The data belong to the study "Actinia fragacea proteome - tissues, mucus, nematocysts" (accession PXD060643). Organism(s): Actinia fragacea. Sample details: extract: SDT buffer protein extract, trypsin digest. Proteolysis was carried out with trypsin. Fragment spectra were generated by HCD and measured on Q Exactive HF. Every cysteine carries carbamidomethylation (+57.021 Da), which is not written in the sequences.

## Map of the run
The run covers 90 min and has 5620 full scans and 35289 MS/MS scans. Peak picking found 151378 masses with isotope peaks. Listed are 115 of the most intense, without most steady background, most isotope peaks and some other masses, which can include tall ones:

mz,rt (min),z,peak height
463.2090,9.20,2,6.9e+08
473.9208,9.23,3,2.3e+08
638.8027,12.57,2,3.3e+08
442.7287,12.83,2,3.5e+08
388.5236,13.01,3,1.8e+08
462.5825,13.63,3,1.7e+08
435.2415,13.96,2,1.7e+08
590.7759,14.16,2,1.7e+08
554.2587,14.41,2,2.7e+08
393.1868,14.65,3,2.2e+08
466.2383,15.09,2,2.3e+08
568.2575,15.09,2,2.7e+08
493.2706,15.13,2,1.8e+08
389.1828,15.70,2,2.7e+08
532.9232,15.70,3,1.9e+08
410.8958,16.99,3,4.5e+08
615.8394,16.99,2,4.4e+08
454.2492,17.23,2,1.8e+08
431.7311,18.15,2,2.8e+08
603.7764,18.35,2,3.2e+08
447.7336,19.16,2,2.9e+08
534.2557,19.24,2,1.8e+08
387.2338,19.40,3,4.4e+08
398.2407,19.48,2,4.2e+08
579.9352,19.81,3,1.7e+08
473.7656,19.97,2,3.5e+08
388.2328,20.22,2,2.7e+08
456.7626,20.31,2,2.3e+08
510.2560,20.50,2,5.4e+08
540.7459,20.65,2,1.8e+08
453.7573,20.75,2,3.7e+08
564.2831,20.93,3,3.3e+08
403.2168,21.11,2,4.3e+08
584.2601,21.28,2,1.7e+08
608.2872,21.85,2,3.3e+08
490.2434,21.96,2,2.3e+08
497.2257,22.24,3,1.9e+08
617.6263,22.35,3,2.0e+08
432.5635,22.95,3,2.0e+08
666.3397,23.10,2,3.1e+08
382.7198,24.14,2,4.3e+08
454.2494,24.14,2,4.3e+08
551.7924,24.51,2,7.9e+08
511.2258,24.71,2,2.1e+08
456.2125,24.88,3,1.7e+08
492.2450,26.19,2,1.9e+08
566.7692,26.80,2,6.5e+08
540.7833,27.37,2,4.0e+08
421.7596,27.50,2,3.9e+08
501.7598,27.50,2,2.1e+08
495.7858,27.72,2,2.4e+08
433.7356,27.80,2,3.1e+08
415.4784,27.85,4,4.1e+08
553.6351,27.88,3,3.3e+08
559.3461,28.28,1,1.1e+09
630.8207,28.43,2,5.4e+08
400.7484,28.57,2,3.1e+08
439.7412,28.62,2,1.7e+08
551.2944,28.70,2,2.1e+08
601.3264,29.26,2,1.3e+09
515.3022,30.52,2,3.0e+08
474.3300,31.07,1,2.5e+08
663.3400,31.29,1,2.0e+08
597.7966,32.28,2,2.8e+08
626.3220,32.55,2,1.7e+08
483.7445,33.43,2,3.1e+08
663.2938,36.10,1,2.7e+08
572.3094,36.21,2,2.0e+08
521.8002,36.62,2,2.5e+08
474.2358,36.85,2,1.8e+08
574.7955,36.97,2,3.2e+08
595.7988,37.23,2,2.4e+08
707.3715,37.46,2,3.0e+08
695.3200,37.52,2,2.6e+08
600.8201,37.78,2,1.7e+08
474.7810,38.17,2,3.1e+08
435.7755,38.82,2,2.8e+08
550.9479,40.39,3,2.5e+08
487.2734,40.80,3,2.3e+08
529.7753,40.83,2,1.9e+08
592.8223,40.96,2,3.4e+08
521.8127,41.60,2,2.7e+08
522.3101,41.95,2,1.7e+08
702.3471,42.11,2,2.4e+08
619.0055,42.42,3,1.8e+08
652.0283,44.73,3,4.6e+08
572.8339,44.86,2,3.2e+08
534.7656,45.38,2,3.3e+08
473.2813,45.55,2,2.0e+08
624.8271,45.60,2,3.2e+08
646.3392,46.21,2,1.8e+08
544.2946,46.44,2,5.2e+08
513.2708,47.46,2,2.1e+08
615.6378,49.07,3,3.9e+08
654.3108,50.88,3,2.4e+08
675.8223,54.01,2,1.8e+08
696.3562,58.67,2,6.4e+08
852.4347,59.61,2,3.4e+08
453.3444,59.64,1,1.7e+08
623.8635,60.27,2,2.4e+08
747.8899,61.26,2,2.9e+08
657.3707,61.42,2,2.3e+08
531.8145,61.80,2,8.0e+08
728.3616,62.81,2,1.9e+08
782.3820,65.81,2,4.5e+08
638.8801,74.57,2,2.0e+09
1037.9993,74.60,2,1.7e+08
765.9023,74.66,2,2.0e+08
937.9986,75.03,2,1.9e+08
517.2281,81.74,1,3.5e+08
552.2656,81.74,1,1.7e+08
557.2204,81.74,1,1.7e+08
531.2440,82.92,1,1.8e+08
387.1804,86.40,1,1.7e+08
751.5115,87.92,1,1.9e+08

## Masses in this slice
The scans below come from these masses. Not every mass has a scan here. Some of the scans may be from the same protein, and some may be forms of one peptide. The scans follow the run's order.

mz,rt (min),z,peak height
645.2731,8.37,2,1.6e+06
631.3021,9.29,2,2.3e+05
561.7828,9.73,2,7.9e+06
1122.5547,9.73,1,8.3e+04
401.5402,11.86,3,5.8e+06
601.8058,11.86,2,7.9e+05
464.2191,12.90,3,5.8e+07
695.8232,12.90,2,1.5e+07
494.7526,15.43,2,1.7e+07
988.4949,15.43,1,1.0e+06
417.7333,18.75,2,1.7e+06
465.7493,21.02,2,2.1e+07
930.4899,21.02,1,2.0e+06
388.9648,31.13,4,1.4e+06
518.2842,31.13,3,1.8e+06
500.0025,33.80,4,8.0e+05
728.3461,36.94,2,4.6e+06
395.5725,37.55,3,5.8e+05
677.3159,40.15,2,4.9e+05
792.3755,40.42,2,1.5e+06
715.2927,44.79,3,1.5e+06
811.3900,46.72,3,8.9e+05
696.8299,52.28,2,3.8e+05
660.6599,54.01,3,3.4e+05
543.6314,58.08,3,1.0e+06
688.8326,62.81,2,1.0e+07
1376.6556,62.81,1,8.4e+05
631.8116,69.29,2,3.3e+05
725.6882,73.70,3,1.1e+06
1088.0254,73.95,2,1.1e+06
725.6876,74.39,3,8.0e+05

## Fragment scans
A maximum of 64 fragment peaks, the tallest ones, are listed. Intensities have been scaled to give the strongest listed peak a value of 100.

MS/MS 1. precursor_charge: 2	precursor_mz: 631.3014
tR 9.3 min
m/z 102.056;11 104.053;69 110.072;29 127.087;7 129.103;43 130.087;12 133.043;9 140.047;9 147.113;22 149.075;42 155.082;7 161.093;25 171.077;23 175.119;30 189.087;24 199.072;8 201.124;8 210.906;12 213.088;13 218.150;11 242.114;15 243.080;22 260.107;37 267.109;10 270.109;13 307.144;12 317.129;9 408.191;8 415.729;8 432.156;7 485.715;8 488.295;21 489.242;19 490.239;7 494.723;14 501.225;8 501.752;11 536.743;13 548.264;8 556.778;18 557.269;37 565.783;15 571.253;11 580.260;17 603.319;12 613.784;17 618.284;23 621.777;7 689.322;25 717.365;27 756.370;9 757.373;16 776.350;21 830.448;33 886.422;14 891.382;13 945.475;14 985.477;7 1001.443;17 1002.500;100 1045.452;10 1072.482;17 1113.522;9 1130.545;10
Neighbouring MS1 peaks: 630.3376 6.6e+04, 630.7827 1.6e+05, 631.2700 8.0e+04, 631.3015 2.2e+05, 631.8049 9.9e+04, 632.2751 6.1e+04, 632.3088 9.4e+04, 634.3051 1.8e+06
Candidate: MQGDLNDANKR
Confidence in the match: confident, 99%
Protein: Major antigen-like (LOC116302485, A0A6P8ILG1, Actinia tenebrosa)
Fragment annotation: y9+ at 1002.500; imm. M at 104.053; y10-NH3++ at 557.269; b2+ at 260.107; y7+ at 830.448; y1+ at 175.119; y6+ at 717.365; b2-NH3+ at 243.080; y4+ at 488.295; y10-H2O++ at 556.778; y10++ at 565.783; y8+ at 945.475; y5+ at 603.319; y9++ at 501.752; y10-NH3+ at 1113.522; b3+ at 317.129; y7++ at 415.729; b4+ at 432.156; y9-NH3+ at 985.477

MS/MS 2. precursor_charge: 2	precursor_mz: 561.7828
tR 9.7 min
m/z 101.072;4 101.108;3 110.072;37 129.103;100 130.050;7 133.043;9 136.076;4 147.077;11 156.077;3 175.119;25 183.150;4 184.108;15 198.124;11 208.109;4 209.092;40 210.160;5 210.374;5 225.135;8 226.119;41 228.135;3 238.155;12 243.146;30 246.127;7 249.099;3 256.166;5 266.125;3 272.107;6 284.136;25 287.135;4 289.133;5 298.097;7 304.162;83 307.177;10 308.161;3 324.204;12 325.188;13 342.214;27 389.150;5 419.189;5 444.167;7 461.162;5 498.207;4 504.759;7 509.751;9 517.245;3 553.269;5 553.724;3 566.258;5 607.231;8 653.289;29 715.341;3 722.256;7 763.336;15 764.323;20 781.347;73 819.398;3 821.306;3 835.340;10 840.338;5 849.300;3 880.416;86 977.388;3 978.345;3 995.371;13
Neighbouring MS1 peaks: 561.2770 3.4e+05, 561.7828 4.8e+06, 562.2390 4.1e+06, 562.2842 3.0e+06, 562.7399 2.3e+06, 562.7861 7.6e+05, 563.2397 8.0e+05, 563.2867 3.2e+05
Candidate: NKVQSFDER
Confidence in the match: confident, 99%
Protein: Major antigen-like (LOC116302485, A0A6P8ILG1, Actinia tenebrosa)
Fragment annotation: y7+ at 880.416; y2+ at 304.162; y6+ at 781.347; b2-NH3+ at 226.119; b2+ at 243.146; y5+ at 653.289; b3+ at 342.214; y1+ at 175.119; y6-NH3+ at 764.323; y6-H2O+ at 763.336; b3-NH3+ at 325.188; b3-H2O+ at 324.204; b2-H2O+ at 225.135; y8++ at 504.759; y3+ at 419.189; y4+ at 566.258; precursor-NH3++ at 553.269; y2-NH3+ at 287.135; imm. Q at 101.072; b7+ at 819.398; imm. K at 101.108; internal VQ at 228.135

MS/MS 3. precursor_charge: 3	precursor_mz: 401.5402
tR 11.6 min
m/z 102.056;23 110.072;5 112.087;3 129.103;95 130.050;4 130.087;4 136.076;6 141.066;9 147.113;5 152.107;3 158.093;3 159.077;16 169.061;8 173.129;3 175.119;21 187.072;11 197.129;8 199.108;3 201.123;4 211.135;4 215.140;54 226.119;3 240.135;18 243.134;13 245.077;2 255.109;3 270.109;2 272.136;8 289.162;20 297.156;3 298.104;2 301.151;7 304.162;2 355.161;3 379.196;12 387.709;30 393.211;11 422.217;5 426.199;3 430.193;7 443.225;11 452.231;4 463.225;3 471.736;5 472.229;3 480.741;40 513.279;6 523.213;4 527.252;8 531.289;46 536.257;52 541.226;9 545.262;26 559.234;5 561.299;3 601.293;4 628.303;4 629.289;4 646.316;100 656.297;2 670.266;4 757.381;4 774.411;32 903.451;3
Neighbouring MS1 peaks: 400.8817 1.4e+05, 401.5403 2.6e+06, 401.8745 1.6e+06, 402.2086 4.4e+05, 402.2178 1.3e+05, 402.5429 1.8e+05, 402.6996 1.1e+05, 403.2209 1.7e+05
Candidate: LEGEKDEINR
Confidence in the match: confident, 99%
Protein: Major antigen-like (LOC116302485, A0A6P8ILG1, Actinia tenebrosa)
Fragment annotation: y5+ at 646.316; a2+ at 215.140; y9-H2O++ at 536.257; y4+ at 531.289; y8++ at 480.741; y6+ at 774.411; y6++ at 387.709; y9++ at 545.262; imm. E at 102.056; y1+ at 175.119; y2+ at 289.162; internal EG-CO at 159.077; b2+ at 243.134; y6-NH3++ at 379.196; y7-H2O++ at 443.225; internal EG at 187.072; y2-NH3+ at 272.136; internal EG-H2O at 169.061; internal GEKD at 430.193; y4-H2O+ at 513.279; y8-H2O++ at 471.736; y7++ at 452.231; y5-H2O+ at 628.303; y5-NH3+ at 629.289; y6-NH3+ at 757.381; y1-NH3+ at 158.093; imm. R-NH3 at 112.087; y7+ at 903.451; y8-NH3++ at 472.229; internal DE at 245.077

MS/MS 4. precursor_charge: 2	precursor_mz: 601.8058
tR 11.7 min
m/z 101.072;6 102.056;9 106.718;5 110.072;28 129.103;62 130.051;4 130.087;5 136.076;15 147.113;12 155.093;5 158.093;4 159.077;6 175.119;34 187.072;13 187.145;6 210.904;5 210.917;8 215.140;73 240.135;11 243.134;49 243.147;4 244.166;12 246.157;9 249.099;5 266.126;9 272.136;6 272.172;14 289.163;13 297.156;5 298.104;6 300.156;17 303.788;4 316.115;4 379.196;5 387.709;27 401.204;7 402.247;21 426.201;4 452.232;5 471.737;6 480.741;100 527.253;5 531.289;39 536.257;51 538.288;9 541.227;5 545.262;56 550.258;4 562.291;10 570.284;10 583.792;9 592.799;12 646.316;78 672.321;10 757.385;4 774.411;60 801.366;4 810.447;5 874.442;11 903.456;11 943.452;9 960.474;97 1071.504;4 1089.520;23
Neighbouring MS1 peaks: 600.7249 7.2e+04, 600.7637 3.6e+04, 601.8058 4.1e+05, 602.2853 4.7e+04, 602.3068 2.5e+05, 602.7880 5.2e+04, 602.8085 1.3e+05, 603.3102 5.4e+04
Same neutral mass as scan 3, in a different charge state and at about the same time. Recurring here: scan 3's y4+, y5+, y6+, y6++, y7+, y7++, y8++ and y9++.
Candidate: LEGEKDEINR
Confidence in the match: confident, 99%
Protein: Major antigen-like (LOC116302485, A0A6P8ILG1, Actinia tenebrosa)
Fragment annotation: y8++ at 480.741; y8+ at 960.474; y5+ at 646.316; a2+ at 215.140; y6+ at 774.411; y9++ at 545.262; y9-H2O++ at 536.257; b2+ at 243.134; y4+ at 531.289; y1+ at 175.119; y6++ at 387.709; y9+ at 1089.520; y3+ at 402.247; b3+ at 300.156; internal EG at 187.072; y2+ at 289.163; precursor-H2O++ at 592.799; y7+ at 903.456; b6+ at 672.321; imm. E at 102.056; y8-NH3+ at 943.452; internal EG-CO at 159.077; internal EGE-H2O at 298.104; y8-H2O++ at 471.737; y2-NH3+ at 272.136; y7++ at 452.232; y6-NH3++ at 379.196; internal EGE at 316.115; y1-NH3+ at 158.093; y6-NH3+ at 757.385; y9-H2O+ at 1071.504; b7+ at 801.366

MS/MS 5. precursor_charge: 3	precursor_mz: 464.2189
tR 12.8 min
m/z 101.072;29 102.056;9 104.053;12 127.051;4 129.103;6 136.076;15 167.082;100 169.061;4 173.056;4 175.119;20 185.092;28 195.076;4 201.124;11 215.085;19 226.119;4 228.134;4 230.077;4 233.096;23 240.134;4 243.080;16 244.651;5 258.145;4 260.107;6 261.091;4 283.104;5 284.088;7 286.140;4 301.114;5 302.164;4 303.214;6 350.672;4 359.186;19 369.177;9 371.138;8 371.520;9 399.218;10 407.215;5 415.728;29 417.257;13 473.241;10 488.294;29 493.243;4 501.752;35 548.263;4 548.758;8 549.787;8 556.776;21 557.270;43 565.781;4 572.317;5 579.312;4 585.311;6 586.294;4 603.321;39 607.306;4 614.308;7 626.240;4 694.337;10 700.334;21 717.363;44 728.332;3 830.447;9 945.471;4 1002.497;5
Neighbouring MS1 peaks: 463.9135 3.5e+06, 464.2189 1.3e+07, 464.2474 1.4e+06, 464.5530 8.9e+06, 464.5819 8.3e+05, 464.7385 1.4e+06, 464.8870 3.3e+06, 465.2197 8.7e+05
Compared with scan 1, the neutral mass is about 129.05 Da heavier. The peaks in common include scan 1's y5+, y6+, y7+, y7++, y8+, y9+, y9++ and y10++.
Candidate: EMQGDLNDANKR
Confidence in the match: confident, 99%
Protein: Major antigen-like (LOC116302485, A0A6P8ILG1, Actinia tenebrosa)
Fragment annotation: y6+ at 717.363; y10-NH3++ at 557.270; y5+ at 603.321; y9++ at 501.752; imm. Q at 101.072; y4+ at 488.294; y7++ at 415.728; a2+ at 233.096; y10-H2O++ at 556.776; y6-NH3+ at 700.334; y1+ at 175.119; y6++ at 359.186; b2-H2O+ at 243.080; y3+ at 417.257; imm. M at 104.053; y8++ at 473.241; y7+ at 830.447; a1+ at 102.056; b3-H2O+ at 371.138; internal MQ at 260.107; y2+ at 303.214; y5-H2O+ at 585.311; internal QGD at 301.114; y9+ at 1002.497; y7-NH3++ at 407.215; y4++ at 244.651; internal LN at 228.134; internal GD at 173.056; y6-NH3++ at 350.672; internal GDL at 286.140; y8+ at 945.471; y5++ at 302.164; y9-NH3++ at 493.243; y10++ at 565.781; b2+ at 261.091; y5-NH3+ at 586.294; internal ND at 230.077

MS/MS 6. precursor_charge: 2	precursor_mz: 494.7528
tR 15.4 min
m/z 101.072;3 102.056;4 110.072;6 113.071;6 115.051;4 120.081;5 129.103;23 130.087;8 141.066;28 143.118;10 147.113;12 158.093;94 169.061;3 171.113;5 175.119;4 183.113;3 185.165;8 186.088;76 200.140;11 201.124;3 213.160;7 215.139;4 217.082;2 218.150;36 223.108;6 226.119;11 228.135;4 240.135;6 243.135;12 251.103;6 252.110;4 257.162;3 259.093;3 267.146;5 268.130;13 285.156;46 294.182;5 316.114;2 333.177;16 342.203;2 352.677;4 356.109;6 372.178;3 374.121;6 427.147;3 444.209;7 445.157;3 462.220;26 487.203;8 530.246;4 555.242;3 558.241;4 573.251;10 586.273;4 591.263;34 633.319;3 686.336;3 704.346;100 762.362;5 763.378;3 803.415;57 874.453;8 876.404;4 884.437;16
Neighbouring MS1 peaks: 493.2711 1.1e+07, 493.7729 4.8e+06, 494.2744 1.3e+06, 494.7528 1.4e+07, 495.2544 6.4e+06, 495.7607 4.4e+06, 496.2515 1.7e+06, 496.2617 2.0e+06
Candidate: NAVLEEDAK
Confidence in the match: confident, 99%
Protein: Major antigen-like (LOC116302485, A0A6P8ILG1, Actinia tenebrosa)
Fragment annotation: y6+ at 704.346; a2+ at 158.093; b2+ at 186.088; y7+ at 803.415; b3+ at 285.156; y2+ at 218.150; y5+ at 591.263; y4+ at 462.220; y1-H2O+ at 129.103; y3+ at 333.177; b3-NH3+ at 268.130; y1+ at 147.113; internal LE at 243.135; y2-H2O+ at 200.140; internal AV-CO at 143.118; y5-H2O+ at 573.251; internal LEED at 487.203; y8+ at 874.453; internal VL-CO at 185.165; y1-NH3+ at 130.087; internal VL at 213.160; y4-H2O+ at 444.209; internal EED-H2O at 356.109; internal EED at 374.121; internal AV at 171.113; b3-H2O+ at 267.146; y6++ at 352.677; internal LE-CO at 215.139; imm. E at 102.056; internal EEDA at 445.157; b2-NH3+ at 169.061; y6-H2O+ at 686.336; a3+ at 257.162; internal EE at 259.093; internal LEE at 372.178; y2-NH3+ at 201.124; internal VLE at 342.203; internal EDA at 316.114

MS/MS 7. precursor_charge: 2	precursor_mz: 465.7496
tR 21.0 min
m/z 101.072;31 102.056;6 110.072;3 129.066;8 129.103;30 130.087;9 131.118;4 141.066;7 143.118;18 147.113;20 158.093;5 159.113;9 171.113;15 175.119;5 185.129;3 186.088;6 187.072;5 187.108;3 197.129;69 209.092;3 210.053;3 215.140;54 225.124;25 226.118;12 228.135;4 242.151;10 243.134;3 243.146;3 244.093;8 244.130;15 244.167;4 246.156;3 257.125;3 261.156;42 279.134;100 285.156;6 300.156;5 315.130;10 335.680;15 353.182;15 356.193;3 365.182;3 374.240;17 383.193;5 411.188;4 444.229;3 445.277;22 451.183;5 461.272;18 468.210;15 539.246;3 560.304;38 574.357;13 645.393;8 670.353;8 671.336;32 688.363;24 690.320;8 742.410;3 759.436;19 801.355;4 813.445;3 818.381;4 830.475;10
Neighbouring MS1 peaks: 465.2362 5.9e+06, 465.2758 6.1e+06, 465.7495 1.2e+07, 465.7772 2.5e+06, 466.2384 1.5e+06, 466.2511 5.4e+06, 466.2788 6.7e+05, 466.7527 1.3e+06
Candidate: ELQDALNK
Confidence in the match: confident, 99%
Protein: Major antigen-like (LOC116302485, A0A6P8ILG1, Actinia tenebrosa)
Fragment annotation: a2+ at 215.140; y2+ at 261.156; y5+ at 560.304; y6-NH3+ at 671.336; imm. Q at 101.072; y1-H2O+ at 129.103; b2-H2O+ at 225.124; y6+ at 688.363; y4+ at 445.277; y1+ at 147.113; y3+ at 374.240; b3-H2O+ at 353.182; y6-H2O++ at 335.680; b4-H2O+ at 468.210; y2-NH3+ at 244.130; internal LQ at 242.151; internal QDA at 315.130; y1-NH3+ at 130.087; internal QD at 244.093; a1+ at 102.056; internal DAL at 300.156; internal DA at 187.072; internal LN at 228.135; y2-H2O+ at 243.146; internal AL at 185.129; b2+ at 243.134; b5-H2O+ at 539.246
Probably mixed in: VANALGGSIK (2+, m/z 465.28): b2+ at 171.113; b3+ at 285.156; b4+ at 356.193; y5+ at 461.272; y6+ at 574.357; y7+ at 645.393; b8+ at 670.353; y8+ at 759.436; y9+ at 830.475

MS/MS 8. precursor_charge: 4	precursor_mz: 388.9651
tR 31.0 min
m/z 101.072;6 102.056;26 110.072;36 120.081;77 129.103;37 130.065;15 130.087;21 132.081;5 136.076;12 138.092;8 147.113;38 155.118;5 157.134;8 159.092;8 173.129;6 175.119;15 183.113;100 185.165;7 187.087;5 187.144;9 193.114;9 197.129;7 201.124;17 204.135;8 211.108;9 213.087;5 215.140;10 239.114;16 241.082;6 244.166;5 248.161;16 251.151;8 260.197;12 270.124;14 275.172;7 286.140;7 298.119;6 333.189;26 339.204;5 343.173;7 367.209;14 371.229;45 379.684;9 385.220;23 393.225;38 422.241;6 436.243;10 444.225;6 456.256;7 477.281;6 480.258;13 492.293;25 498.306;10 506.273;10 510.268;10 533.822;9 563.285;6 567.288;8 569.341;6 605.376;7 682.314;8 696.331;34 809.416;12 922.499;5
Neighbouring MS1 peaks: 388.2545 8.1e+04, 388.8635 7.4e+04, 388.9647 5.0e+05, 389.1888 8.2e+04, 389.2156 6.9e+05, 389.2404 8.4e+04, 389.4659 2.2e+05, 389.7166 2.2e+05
Candidate: EVEELRADLIHTK
Confidence in the match: confident, 99%
Protein: Major antigen-like (LOC116302485, A0A6P8ILG1, Actinia tenebrosa)
Fragment annotation: y1+ at 147.113; y1-H2O+ at 129.103; imm. H at 110.072; a1+ at 102.056; y3+ at 385.220; y1-NH3+ at 130.087; a2+ at 201.124; y2+ at 248.161; y3-H2O+ at 367.209; b7-H2O+ at 809.416; y4+ at 498.306; y3++ at 193.114; y9++ at 533.822; b2-H2O+ at 211.108; internal LRAD at 456.256; internal RAD at 343.173; y8++ at 477.281

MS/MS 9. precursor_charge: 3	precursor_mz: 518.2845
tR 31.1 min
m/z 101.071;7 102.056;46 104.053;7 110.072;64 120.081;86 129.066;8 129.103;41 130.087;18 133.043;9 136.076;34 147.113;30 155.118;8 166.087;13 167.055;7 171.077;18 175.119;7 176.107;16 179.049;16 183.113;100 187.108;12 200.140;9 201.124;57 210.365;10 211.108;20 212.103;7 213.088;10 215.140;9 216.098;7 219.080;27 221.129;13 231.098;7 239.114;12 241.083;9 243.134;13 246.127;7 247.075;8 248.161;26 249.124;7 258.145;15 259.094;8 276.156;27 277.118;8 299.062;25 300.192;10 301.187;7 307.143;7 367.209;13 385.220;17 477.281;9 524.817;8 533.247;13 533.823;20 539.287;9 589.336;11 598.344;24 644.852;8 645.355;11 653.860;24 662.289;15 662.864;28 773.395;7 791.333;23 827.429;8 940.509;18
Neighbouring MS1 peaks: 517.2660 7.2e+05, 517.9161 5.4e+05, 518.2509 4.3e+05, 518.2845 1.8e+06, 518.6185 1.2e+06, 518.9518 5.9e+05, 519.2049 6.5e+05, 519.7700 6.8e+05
The same neutral mass as scan 8, in a different charge state and at about the same time. Shared peaks include scan 8's y1+, y2+, y3+, y8++ and y9++.
Candidate: EVEELRADLIHTK
Confidence in the match: confident, 99%
Protein: Major antigen-like (LOC116302485, A0A6P8ILG1, Actinia tenebrosa)
Fragment annotation: imm. H at 110.072; a2+ at 201.124; a1+ at 102.056; y1-H2O+ at 129.103; y1+ at 147.113; y11++ at 662.864; y2+ at 248.161; y10++ at 598.344; y11-H2O++ at 653.860; y9++ at 533.823; b2-H2O+ at 211.108; y1-NH3+ at 130.087; y3+ at 385.220; y3-H2O+ at 367.209; y10-H2O++ at 589.336; y8++ at 477.281; b7+ at 827.429; y9-H2O++ at 524.817

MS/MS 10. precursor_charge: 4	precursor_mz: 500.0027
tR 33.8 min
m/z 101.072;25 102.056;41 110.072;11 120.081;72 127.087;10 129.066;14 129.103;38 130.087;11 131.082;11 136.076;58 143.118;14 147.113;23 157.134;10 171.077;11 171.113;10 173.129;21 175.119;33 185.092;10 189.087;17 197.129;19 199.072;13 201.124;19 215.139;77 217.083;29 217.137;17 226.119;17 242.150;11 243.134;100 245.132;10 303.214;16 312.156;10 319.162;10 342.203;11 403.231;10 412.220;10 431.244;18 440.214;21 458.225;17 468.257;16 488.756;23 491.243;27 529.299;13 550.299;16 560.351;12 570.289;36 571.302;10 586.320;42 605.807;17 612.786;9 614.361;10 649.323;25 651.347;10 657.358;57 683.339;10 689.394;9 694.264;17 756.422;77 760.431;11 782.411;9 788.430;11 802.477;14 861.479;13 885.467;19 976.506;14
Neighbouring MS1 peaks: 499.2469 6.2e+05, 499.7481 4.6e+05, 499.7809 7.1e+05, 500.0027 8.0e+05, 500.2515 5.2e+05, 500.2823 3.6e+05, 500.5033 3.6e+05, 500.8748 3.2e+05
Candidate: QISELESAYDTAEKEKR
Confidence in the match: confident, 99%
Protein: Major antigen-like (LOC116302485, A0A6P8ILG1, Actinia tenebrosa)
Fragment annotation: imm. Y at 136.076; imm. E at 102.056; y9++ at 570.289; y1+ at 175.119; a1+ at 101.072; y11++ at 649.323; y8++ at 488.756; b4-H2O+ at 440.214; y7++ at 431.244; b4+ at 458.225; y10++ at 605.807; y2+ at 303.214; y8+ at 976.506; y7+ at 861.479; y4+ at 560.351; y6+ at 760.431; b2+ at 242.150; b3-NH3+ at 312.156; y5+ at 689.394

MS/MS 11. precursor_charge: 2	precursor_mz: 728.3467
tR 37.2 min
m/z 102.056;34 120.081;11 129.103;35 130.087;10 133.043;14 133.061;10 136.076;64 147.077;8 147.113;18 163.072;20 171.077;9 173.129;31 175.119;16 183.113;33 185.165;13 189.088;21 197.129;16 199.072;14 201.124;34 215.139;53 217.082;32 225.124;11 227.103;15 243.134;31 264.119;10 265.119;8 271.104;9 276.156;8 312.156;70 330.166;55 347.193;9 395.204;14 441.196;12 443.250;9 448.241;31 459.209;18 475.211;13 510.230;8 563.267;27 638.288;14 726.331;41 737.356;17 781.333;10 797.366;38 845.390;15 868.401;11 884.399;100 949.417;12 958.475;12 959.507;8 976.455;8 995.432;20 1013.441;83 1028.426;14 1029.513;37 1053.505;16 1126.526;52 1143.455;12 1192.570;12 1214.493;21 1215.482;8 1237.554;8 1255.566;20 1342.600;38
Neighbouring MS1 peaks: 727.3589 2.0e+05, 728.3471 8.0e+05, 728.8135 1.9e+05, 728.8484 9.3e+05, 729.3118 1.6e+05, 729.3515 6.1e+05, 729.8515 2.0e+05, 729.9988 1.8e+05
Candidate: ISELESAYDTAEK
Confidence in the match: confident, 99%
Protein: Major antigen-like (LOC116302485, A0A6P8ILG1, Actinia tenebrosa)
Fragment annotation: y8+ at 884.399; y9+ at 1013.441; b3-H2O+ at 312.156; imm. Y at 136.076; b3+ at 330.166; internal EL-CO at 215.139; y10+ at 1126.526; y6+ at 726.331; y12+ at 1342.600; y7+ at 797.366; y1-H2O+ at 129.103; imm. E at 102.056; b2+ at 201.124; b2-H2O+ at 183.113; internal SE at 217.082; a2+ at 173.129; y4+ at 448.241; internal EL at 243.134; y5+ at 563.267; internal SE-CO at 189.088; y11+ at 1255.566; y9-H2O+ at 995.432; y1+ at 147.113; internal SELE at 459.209; internal SE-H2O at 199.072; internal EL-H2O at 225.124; y1-NH3+ at 130.087; y3+ at 347.193; b4+ at 443.250; y2+ at 276.156; y11-H2O+ at 1237.554

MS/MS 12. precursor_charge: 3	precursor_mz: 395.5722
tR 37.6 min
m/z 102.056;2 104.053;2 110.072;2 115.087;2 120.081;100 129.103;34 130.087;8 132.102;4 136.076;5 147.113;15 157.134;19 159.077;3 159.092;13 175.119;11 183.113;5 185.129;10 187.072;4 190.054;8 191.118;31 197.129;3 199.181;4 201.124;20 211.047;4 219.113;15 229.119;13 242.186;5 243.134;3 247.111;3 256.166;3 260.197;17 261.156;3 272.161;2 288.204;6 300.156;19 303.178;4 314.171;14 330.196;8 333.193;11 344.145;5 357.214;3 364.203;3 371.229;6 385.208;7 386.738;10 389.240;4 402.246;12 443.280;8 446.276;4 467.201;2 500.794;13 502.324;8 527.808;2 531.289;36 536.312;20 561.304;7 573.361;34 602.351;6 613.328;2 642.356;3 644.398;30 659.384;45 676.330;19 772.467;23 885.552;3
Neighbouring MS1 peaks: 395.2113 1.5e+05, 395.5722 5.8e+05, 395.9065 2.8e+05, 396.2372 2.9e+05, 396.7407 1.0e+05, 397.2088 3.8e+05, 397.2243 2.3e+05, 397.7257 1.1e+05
Candidate: IADLLKEVQR
Confidence in the match: confident, 99%
Protein: Major antigen-like (LOC116302485, A0A6P8ILG1, Actinia tenebrosa)
Fragment annotation: y5+ at 659.384; y4+ at 531.289; y6+ at 772.467; y9++ at 536.312; b3+ at 300.156; a2+ at 157.134; y8++ at 500.794; y3+ at 402.246; y1+ at 175.119; b2+ at 185.129; y6++ at 386.738; y5++ at 330.196; y7++ at 443.280; internal LKE at 371.229; y2+ at 303.178; y5-NH3+ at 642.356; internal KEV at 357.214; y7+ at 885.552; a3+ at 272.161; imm. E at 102.056

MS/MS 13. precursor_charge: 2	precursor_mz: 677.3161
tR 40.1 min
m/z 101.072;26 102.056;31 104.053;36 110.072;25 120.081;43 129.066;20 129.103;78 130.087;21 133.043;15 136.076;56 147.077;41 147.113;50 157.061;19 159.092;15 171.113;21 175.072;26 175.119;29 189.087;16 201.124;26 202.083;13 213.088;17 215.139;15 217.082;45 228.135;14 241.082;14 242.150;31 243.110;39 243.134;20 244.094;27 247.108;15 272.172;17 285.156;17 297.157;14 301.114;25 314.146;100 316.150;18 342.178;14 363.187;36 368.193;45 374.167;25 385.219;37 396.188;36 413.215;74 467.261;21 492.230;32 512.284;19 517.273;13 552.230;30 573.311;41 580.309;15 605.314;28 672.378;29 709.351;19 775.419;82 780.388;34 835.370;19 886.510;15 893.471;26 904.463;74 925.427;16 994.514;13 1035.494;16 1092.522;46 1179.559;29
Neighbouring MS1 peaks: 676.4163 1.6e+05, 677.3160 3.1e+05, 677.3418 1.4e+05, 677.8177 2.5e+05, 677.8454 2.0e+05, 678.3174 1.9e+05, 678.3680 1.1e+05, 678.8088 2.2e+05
Candidate: SSSGMEGLLESEK
Confidence in the match: confident, 99%
Protein: Major antigen-like (LOC116302485, A0A6P8ILG1, Actinia tenebrosa)
Fragment annotation: y7+ at 775.419; y1-H2O+ at 129.103; y8+ at 904.463; y1+ at 147.113; y10+ at 1092.522; a2+ at 147.077; y3+ at 363.187; imm. M at 104.053; y4+ at 492.230; imm. E at 102.056; y11+ at 1179.559; y5+ at 605.314; b3-H2O+ at 244.094; b2+ at 175.072; b4-H2O+ at 301.114; y1-NH3+ at 130.087; b2-H2O+ at 157.061; y9+ at 1035.494

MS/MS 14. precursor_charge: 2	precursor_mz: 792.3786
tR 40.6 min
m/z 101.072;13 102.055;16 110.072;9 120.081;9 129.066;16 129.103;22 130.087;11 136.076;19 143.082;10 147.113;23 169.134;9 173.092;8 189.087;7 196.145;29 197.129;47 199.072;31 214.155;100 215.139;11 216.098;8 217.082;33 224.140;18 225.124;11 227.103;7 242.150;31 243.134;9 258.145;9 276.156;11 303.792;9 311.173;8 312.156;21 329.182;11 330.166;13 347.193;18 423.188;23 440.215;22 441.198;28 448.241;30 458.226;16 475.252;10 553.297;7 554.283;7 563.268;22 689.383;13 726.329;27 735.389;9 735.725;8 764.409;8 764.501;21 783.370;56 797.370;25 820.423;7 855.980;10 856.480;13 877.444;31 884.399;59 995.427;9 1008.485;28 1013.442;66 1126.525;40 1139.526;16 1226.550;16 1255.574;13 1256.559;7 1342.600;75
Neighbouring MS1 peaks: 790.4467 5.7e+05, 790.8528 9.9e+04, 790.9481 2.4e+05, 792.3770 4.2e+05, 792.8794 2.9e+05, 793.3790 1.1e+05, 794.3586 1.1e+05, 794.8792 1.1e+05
Relative to scan 11, the neutral mass is about 128.06 Da heavier. Recurring here: scan 11's y5+, y6+, y7+, y8+, y9+, y10+, y11+ and y12+. Shifted by that mass: scan 11's b2+ to 329.182 (b3+ here), b3+ to 458.226 (b4+ here).
Candidate: QISELESAYDTAEK
Confidence in the match: confident, 99%
Protein: Major antigen-like (LOC116302485, A0A6P8ILG1, Actinia tenebrosa)
Fragment annotation: a2+ at 214.155; y12+ at 1342.600; y9+ at 1013.442; y8+ at 884.399; precursor-H2O++ at 783.370; y10+ at 1126.525; internal SE at 217.082; internal SE-H2O at 199.072; b2+ at 242.150; y4+ at 448.241; b4-NH3+ at 441.198; y6+ at 726.329; y7+ at 797.370; y1+ at 147.113; b4-H2O+ at 440.215; y1-H2O+ at 129.103; y5+ at 563.268; b3-NH3+ at 312.156; imm. Y at 136.076; y3+ at 347.193; b2-H2O+ at 224.140; b4+ at 458.226; imm. E at 102.055; y3-NH3+ at 330.166; y11+ at 1255.574; a1+ at 101.072; b2-NH3+ at 225.124; b3+ at 329.182; internal EL-CO at 215.139; y1-NH3+ at 130.087; y2+ at 276.156; internal EL at 243.134; y2-H2O+ at 258.145; y9-H2O+ at 995.427; internal TA at 173.092; b3-H2O+ at 311.173; b5-H2O+ at 553.297; b5-NH3+ at 554.283; internal SE-CO at 189.087

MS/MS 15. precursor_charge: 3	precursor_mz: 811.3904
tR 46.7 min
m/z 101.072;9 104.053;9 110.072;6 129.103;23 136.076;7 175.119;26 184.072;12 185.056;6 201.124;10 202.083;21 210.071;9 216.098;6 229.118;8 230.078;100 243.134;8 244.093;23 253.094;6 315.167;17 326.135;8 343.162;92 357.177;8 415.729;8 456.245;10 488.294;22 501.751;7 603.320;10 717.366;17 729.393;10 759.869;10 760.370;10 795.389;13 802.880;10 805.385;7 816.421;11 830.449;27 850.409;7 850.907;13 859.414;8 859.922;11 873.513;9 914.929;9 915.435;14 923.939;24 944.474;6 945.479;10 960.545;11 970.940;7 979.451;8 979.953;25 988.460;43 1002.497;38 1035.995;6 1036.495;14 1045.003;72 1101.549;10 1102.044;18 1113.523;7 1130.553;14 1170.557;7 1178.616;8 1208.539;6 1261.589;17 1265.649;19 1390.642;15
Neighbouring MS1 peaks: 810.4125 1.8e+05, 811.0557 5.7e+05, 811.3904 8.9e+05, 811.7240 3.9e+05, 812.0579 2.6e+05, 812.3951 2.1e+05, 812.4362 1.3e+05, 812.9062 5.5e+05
Candidate: NDILEEQAKEMQGDLNDANKR with an M+1 precursor
Confidence in the match: confident, 99%
Protein: Major antigen-like (LOC116302485, A0A6P8ILG1, Actinia tenebrosa)
Fragment annotation: b2+ at 230.078; b3+ at 343.162; y18++ at 1045.003; y17++ at 988.460; y9+ at 1002.497; y7+ at 830.449; y1+ at 175.119; y17-NH3++ at 979.953; y16++ at 923.939; y4+ at 488.294; a2+ at 202.083; y19++ 13C at 1102.044; y6+ at 717.366; a3+ at 315.167; y11+ at 1261.589; y12+ at 1390.642; y16-NH3++ at 915.435; y10+ at 1130.553; y18-NH3++ at 1036.495; y14++ at 795.389; y15-NH3++ at 850.907; y15++ 13C at 859.922; y13++ 13C at 760.370; b4+ at 456.245; y13++ at 759.869; y19++ at 1101.549; internal DI-CO at 201.124; y8+ at 945.479; y5+ at 603.320; imm. M at 104.053; b16++ at 914.929; imm. Q at 101.072; b3-NH3+ at 326.135; y7++ at 415.729; internal DI at 229.118; y17-H2O++ at 979.451; y15++ at 859.414; internal LE at 243.134; y9++ at 501.751; b10+ at 1170.557; precursor-NH3+++ at 805.385; y10-NH3+ at 1113.523; y15-H2O++ at 850.409; y18-H2O++ at 1035.995

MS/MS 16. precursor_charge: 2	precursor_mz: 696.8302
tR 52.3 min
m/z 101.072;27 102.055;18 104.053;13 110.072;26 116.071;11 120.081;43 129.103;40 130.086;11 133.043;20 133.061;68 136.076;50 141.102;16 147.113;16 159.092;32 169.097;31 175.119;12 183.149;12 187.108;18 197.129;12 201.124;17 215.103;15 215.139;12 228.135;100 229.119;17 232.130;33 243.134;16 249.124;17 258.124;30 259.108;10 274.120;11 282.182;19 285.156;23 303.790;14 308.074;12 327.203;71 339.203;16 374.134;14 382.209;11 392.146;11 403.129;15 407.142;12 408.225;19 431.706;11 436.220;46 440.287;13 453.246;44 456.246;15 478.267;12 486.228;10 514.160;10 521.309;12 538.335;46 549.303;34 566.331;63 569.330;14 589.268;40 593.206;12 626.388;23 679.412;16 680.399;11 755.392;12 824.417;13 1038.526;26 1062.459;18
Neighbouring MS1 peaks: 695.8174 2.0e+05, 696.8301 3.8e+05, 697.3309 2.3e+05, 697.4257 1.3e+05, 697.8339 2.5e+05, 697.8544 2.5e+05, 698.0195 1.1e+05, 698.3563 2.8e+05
Candidate: INVLEGECM[Oxidation]VVN
Confidence in the match: confident, 99%
Protein: Major antigen-like (LOC116302485, A0A6P8ILG1, Actinia tenebrosa)
Fragment annotation: b2+ at 228.135; b3+ at 327.203; y1+ at 133.061; y2+ at 232.130; imm. C(cam) at 133.043; b9+ at 1062.459; imm. E at 102.055; internal NVLE at 456.246; y2-NH3+ at 215.103; b5+ at 569.330; imm. M at 104.053; b4+ at 440.287; internal CM[Oxidation]V at 407.142; b7+ at 755.392

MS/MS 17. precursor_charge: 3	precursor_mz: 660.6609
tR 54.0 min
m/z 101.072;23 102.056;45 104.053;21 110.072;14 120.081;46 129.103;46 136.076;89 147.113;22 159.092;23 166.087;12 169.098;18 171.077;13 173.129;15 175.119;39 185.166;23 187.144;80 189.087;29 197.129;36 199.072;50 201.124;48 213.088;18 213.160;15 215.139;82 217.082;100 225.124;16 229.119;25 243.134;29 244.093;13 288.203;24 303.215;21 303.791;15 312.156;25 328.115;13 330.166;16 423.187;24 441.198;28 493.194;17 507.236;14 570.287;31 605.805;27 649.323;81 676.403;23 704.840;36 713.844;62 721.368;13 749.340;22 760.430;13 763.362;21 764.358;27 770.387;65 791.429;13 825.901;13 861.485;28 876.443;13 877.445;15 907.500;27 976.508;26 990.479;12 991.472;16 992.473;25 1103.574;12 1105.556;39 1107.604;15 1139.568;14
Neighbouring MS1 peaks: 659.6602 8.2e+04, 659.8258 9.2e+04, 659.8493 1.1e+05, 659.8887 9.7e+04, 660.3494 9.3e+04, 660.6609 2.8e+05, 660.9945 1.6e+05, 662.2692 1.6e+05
Compared with scan 10, the neutral mass is about 17.02 Da lighter. Recurring here: scan 10's y1+, y2+, y6+, y7+, y8+, y9++, y10++ and y11++. Moved by the same mass: scan 10's b2+ to 225.124, b4+ to 441.198.
Candidate: [Gln->pyro-Glu]-QISELESAYDTAEKEKR
Confidence in the match: confident, 99%
Protein: Major antigen-like (LOC116302485, A0A6P8ILG1, Actinia tenebrosa)
Fragment annotation: imm. Y at 136.076; y11++ at 649.323; y13++ at 770.387; y12++ at 713.844; imm. E at 102.056; y1+ at 175.119; a2+ at 197.129; y12-H2O++ at 704.840; y9++ at 570.287; b4+ at 441.198; y7+ at 861.485; y10++ at 605.805; y8+ at 976.508; b3+ at 312.156; b4-H2O+ at 423.187; imm. Q at 101.072; y2+ at 303.215; b2+ at 225.124; internal ISE at 330.166; y9+ at 1139.568; y6+ at 760.430; y14-H2O++ at 825.901; precursor++ at 990.479

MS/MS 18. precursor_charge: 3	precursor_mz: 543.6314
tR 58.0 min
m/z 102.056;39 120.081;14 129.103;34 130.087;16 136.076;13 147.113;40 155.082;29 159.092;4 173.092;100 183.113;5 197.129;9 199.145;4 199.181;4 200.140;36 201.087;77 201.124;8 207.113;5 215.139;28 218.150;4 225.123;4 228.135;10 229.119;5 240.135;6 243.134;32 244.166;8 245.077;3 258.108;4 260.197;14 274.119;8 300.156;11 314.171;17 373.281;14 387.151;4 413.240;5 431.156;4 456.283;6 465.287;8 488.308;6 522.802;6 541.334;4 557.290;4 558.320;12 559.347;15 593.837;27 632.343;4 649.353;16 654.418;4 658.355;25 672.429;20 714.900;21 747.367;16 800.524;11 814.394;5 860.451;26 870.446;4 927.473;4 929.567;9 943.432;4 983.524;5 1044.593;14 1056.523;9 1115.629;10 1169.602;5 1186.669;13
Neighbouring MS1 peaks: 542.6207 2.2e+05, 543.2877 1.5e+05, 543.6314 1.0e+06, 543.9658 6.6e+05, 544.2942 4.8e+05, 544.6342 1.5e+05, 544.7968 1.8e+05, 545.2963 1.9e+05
Candidate: AELEAADEKIADLLK
Confidence in the match: confident, 99%
Protein: Major antigen-like (LOC116302485, A0A6P8ILG1, Actinia tenebrosa)
Fragment annotation: a2+ at 173.092; b2+ at 201.087; y1+ at 147.113; imm. E at 102.056; y1-H2O+ at 129.103; internal EL at 243.134; internal EL-CO at 215.139; y11++ at 593.837; y12++ at 658.355; y13++ at 714.900; y6+ at 672.429; b3+ at 314.171; y12-H2O++ at 649.353; y1-NH3+ at 130.087; y5+ at 559.347; y2+ at 260.197; y3+ at 373.281; y9+ at 1044.593; y11+ at 1186.669; y10++ at 558.320; y7+ at 800.524; internal IAD at 300.156; y10+ at 1115.629; y8+ at 929.567; internal DL-CO at 201.124; y8++ at 465.287; y4+ at 488.308; y9++ at 522.802; y8-H2O++ at 456.283; internal IADL at 413.240; internal DL at 229.119; internal AAD at 258.108; internal EL-H2O at 225.123; y6-H2O+ at 654.418; y5-H2O+ at 541.334; internal EAAD at 387.151; internal DE at 245.077

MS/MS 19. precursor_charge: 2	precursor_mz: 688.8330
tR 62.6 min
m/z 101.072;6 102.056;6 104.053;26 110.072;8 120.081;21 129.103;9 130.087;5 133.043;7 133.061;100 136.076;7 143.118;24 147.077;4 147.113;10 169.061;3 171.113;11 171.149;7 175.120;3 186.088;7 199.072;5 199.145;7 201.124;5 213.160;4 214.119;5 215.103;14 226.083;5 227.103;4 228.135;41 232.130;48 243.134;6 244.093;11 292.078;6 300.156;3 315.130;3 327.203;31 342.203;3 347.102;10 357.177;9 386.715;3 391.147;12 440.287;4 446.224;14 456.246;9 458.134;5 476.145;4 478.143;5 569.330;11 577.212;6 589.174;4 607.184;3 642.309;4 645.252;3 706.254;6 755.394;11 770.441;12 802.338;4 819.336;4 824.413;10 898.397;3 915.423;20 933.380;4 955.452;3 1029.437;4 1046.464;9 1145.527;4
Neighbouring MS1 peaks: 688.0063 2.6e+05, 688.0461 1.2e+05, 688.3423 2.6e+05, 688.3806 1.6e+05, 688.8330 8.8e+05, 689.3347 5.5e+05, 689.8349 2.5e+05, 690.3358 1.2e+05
Against scan 16, the neutral mass is about 15.99 Da lighter. Shared peaks include that scan's b2+, b3+, b4+, b5+, b7+, y1+ and y2+. Shifted by that mass: scan 16's b9+ to 1046.464.
Candidate: INVLEGECMVVN
Confidence in the match: confident, 99%
Protein: Major antigen-like (LOC116302485, A0A6P8ILG1, Actinia tenebrosa)
Fragment annotation: y1+ at 133.061; y2+ at 232.130; b2+ at 228.135; b3+ at 327.203; imm. M at 104.053; b8+ at 915.423; y2-NH3+ at 215.103; internal CMV at 391.147; b5+ at 569.330; b7+ at 755.394; internal GEC at 347.102; b9+ at 1046.464; internal NVLE at 456.246; imm. C(cam) at 133.043; internal VV at 199.145; internal VV-CO at 171.149; internal CM at 292.078; imm. E at 102.056; internal LE at 243.134; y2-H2O+ at 214.119; internal GECM at 478.143; internal VL at 213.160; b4+ at 440.287; b9-NH3+ at 1029.437; internal EGEC at 476.145; b10+ at 1145.527; internal VLE at 342.203; b8-NH3+ at 898.397; internal LEG at 300.156

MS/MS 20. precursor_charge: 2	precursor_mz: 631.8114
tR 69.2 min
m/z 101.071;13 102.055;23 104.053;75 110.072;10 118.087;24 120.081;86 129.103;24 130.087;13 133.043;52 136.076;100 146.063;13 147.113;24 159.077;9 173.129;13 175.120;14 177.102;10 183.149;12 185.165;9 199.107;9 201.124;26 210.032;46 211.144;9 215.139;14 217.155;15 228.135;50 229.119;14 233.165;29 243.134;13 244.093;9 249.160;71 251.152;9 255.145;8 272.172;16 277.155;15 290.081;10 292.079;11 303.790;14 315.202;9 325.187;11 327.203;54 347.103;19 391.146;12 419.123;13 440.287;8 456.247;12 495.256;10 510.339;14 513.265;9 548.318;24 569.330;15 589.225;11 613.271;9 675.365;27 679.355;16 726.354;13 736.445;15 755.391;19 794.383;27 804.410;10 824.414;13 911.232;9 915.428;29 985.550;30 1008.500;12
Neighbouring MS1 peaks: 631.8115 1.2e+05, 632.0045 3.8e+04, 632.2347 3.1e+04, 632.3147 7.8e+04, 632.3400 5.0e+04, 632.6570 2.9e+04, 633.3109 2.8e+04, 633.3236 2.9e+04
Relative to scan 19, the neutral mass is about 114.04 Da lighter. The peaks in common include that scan's b2+, b3+, b4+, b5+, b7+ and b8+. Moved by the same mass: that scan's y2+ to 118.087 (y1+ here).
Candidate: INVLEGECMVV
Confidence in the match: confident, 99%
Protein: Major antigen-like (LOC116302485, A0A6P8ILG1, Actinia tenebrosa)
Fragment annotation: imm. M at 104.053; b3+ at 327.203; imm. C(cam) at 133.043; b2+ at 228.135; b8+ at 915.428; y1+ at 118.087; imm. E at 102.055; b7+ at 755.391; internal GEC at 347.103; y2+ at 217.155; b5+ at 569.330; internal NVLE at 456.247; internal CMV at 391.146; b4+ at 440.287

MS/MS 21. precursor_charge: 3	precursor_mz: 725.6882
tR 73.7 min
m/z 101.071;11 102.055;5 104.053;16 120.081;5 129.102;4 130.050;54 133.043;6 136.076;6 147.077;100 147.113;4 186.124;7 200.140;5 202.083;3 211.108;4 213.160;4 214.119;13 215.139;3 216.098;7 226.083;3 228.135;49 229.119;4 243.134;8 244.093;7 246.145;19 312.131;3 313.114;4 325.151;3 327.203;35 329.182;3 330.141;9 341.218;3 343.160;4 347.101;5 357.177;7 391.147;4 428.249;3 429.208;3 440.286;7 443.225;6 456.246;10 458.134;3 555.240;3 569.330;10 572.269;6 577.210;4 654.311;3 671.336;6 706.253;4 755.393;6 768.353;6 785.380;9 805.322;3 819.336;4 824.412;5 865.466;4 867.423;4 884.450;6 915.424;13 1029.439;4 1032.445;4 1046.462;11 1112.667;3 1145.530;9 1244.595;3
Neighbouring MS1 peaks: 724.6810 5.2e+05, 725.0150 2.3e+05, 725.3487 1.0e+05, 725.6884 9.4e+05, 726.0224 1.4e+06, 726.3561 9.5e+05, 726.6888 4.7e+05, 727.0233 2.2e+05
Compared with scan 19, the neutral mass is about 798.39 Da heavier. The peaks in common include that scan's b2+, b3+, b4+, b5+, b7+, b8+, b9+ and b10+.
Candidate: INVLEGECMVVNSQIENVQ
Confidence in the match: confident, 99%
Protein: Major antigen-like (LOC116302485, A0A6P8ILG1, Actinia tenebrosa)
Fragment annotation: y1+ at 147.077; y1-NH3+ at 130.050; b2+ at 228.135; b3+ at 327.203; y2+ at 246.145; imm. M at 104.053; b8+ at 915.424; internal NV at 214.119; b9+ at 1046.462; imm. Q at 101.071; internal NVLE at 456.246; b5+ at 569.330; b10+ at 1145.530; internal NSQ at 330.141; internal LE at 243.134; internal IEN at 357.177; internal NV-CO at 186.124; internal SQ at 216.098; internal EN at 244.093; b4+ at 440.286; b7+ at 755.393; imm. C(cam) at 133.043; internal NSQI at 443.225; internal GEC at 347.101; a2+ at 200.140; imm. E at 102.055; internal VL at 213.160; y3-NH3+ at 343.160; b2-NH3+ at 211.108; b9-NH3+ at 1029.439; internal CMV at 391.147; y2-NH3+ at 229.119; internal VNSQ at 429.208; internal NSQ-H2O at 312.131; internal EN-H2O at 226.083; internal SQI at 329.182; internal NS at 202.083; b11+ at 1244.595; internal LE-CO at 215.139

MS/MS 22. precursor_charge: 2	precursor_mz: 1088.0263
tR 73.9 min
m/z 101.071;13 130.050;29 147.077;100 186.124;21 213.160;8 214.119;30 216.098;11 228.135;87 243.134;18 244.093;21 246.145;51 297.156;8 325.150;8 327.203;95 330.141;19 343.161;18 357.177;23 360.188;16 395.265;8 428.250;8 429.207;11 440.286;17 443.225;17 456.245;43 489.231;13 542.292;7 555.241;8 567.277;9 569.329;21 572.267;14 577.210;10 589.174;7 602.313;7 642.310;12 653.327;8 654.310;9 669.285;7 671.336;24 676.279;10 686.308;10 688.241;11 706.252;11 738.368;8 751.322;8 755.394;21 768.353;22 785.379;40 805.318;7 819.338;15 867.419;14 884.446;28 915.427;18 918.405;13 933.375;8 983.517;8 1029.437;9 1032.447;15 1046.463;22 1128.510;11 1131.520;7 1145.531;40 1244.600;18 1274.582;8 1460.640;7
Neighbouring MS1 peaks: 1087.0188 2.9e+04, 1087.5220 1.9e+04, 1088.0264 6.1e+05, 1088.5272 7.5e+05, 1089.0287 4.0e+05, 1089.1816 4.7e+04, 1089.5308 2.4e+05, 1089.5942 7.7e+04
Same neutral mass as scan 21, at another charge and at about the same time. The peaks in common include scan 21's b5+, b7+, b8+, b9+, b10+, b11+, y1+ and y2+.
Candidate: INVLEGECMVVNSQIENVQ
Confidence in the match: confident, 99%
Protein: Major antigen-like (LOC116302485, A0A6P8ILG1, Actinia tenebrosa)
Fragment annotation: y1+ at 147.077; b3+ at 327.203; b2+ at 228.135; y2+ at 246.145; internal NVLE at 456.245; b10+ at 1145.531; internal NV at 214.119; y1-NH3+ at 130.050; internal IEN at 357.177; b9+ at 1046.463; b7+ at 755.394; internal EN at 244.093; internal NV-CO at 186.124; b5+ at 569.329; internal NSQ at 330.141; y3-NH3+ at 343.161; b11+ at 1244.600; internal LE at 243.134; b8+ at 915.427; internal NSQI at 443.225; b4+ at 440.286; y3+ at 360.188; y4+ at 489.231; imm. Q at 101.071; internal VNSQ at 429.207; b10-NH3+ at 1128.510; internal SQ at 216.098; b9-NH3+ at 1029.437; b7-NH3+ at 738.368; internal VL at 213.160; y5+ at 602.313

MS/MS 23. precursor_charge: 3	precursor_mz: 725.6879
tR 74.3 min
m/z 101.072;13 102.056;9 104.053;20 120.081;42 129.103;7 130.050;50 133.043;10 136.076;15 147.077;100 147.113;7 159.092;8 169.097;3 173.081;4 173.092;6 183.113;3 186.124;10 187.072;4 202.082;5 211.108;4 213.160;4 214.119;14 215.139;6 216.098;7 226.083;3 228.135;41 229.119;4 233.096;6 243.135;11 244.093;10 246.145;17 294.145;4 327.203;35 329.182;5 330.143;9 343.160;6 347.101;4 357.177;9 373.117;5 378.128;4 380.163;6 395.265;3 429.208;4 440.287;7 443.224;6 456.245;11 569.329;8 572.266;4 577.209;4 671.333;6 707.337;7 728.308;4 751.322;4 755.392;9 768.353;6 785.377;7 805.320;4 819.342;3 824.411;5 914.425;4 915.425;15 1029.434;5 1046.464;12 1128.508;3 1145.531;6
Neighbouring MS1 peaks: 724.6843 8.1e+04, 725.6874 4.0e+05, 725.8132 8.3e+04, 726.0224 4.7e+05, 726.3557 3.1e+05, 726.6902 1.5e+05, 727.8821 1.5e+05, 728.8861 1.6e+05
The same precursor as scan 21. The peaks in common include that scan's b4+, b5+, b7+, b8+, b9+, b10+, y1+ and y2+.
Candidate: INVLEGECMVVNSQIENVQ
Confidence in the match: confident, 99%
Protein: Major antigen-like (LOC116302485, A0A6P8ILG1, Actinia tenebrosa)
Fragment annotation: y1+ at 147.077; y1-NH3+ at 130.050; b2+ at 228.135; b3+ at 327.203; imm. M at 104.053; y2+ at 246.145; b8+ at 915.425; internal NV at 214.119; imm. Q at 101.072; b9+ at 1046.464; internal NVLE at 456.245; internal LE at 243.135; imm. C(cam) at 133.043; internal NV-CO at 186.124; internal EN at 244.093; internal IEN at 357.177; imm. E at 102.056; internal NSQ at 330.143; b7+ at 755.392; b5+ at 569.329; internal SQ at 216.098; b4+ at 440.287; internal NSQI at 443.224; b10+ at 1145.531; internal LE-CO at 215.139; y3-NH3+ at 343.160; internal NS at 202.082; internal SQI at 329.182; b9-NH3+ at 1029.434; y8-NH3+ at 914.425; b2-NH3+ at 211.108; internal VL at 213.160; internal VNSQ at 429.208; internal EG at 187.072; y2-NH3+ at 229.119; internal GEC at 347.101; b10-NH3+ at 1128.508; internal EN-H2O at 226.083

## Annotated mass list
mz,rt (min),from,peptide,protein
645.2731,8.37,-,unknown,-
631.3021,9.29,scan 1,MQGDLNDANKR,Major antigen-like (A0A6P8ILG1)
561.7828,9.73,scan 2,NKVQSFDER,Major antigen-like (A0A6P8ILG1)
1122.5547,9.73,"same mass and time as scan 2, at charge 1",NKVQSFDER,Major antigen-like (A0A6P8ILG1)
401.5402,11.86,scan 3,LEGEKDEINR,Major antigen-like (A0A6P8ILG1)
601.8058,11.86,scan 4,LEGEKDEINR,Major antigen-like (A0A6P8ILG1)
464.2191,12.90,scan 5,EMQGDLNDANKR,Major antigen-like (A0A6P8ILG1)
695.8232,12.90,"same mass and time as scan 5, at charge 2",EMQGDLNDANKR,Major antigen-like (A0A6P8ILG1)
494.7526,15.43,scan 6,NAVLEEDAK,Major antigen-like (A0A6P8ILG1)
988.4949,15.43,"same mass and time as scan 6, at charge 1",NAVLEEDAK,Major antigen-like (A0A6P8ILG1)
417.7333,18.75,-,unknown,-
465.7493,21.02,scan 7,ELQDALNK,Major antigen-like (A0A6P8ILG1)
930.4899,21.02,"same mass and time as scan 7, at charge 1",ELQDALNK,Major antigen-like (A0A6P8ILG1)
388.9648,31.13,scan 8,EVEELRADLIHTK,Major antigen-like (A0A6P8ILG1)
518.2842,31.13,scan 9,EVEELRADLIHTK,Major antigen-like (A0A6P8ILG1)
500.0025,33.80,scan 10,QISELESAYDTAEKEKR,Major antigen-like (A0A6P8ILG1)
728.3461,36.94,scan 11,ISELESAYDTAEK,Major antigen-like (A0A6P8ILG1)
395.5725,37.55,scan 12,IADLLKEVQR,Major antigen-like (A0A6P8ILG1)
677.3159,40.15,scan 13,SSSGMEGLLESEK,Major antigen-like (A0A6P8ILG1)
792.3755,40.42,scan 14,QISELESAYDTAEK,Major antigen-like (A0A6P8ILG1)
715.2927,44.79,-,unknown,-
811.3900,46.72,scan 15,NDILEEQAKEMQGDLNDANKR with an M+1 precursor,Major antigen-like (A0A6P8ILG1)
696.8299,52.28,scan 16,INVLEGECM[Oxidation]VVN,Major antigen-like (A0A6P8ILG1)
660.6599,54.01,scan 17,[Gln->pyro-Glu]-QISELESAYDTAEKEKR,Major antigen-like (A0A6P8ILG1)
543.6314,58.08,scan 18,AELEAADEKIADLLK,Major antigen-like (A0A6P8ILG1)
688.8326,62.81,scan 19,INVLEGECMVVN,Major antigen-like (A0A6P8ILG1)
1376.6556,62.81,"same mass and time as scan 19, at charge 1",INVLEGECMVVN,Major antigen-like (A0A6P8ILG1)
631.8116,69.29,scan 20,INVLEGECMVV,Major antigen-like (A0A6P8ILG1)
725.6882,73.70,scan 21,INVLEGECMVVNSQIENVQ,Major antigen-like (A0A6P8ILG1)
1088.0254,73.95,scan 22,INVLEGECMVVNSQIENVQ,Major antigen-like (A0A6P8ILG1)
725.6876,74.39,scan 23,INVLEGECMVVNSQIENVQ,Major antigen-like (A0A6P8ILG1)

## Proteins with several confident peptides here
- Scans 1, 2, 3, 4, 5, 6, 7, 8, 9, 10, 11, 12, 13, 14, 15, 16, 17, 18, 19, 20, 21, 22 and 23: 17 peptides of Major antigen-like (LOC116302485, A0A6P8ILG1, Actinia tenebrosa). These scans cover residues 607-627, 655-671, 690-706, 760-772, 810-828, 837-849, 864-872 and 885-913 of its 2835 residues.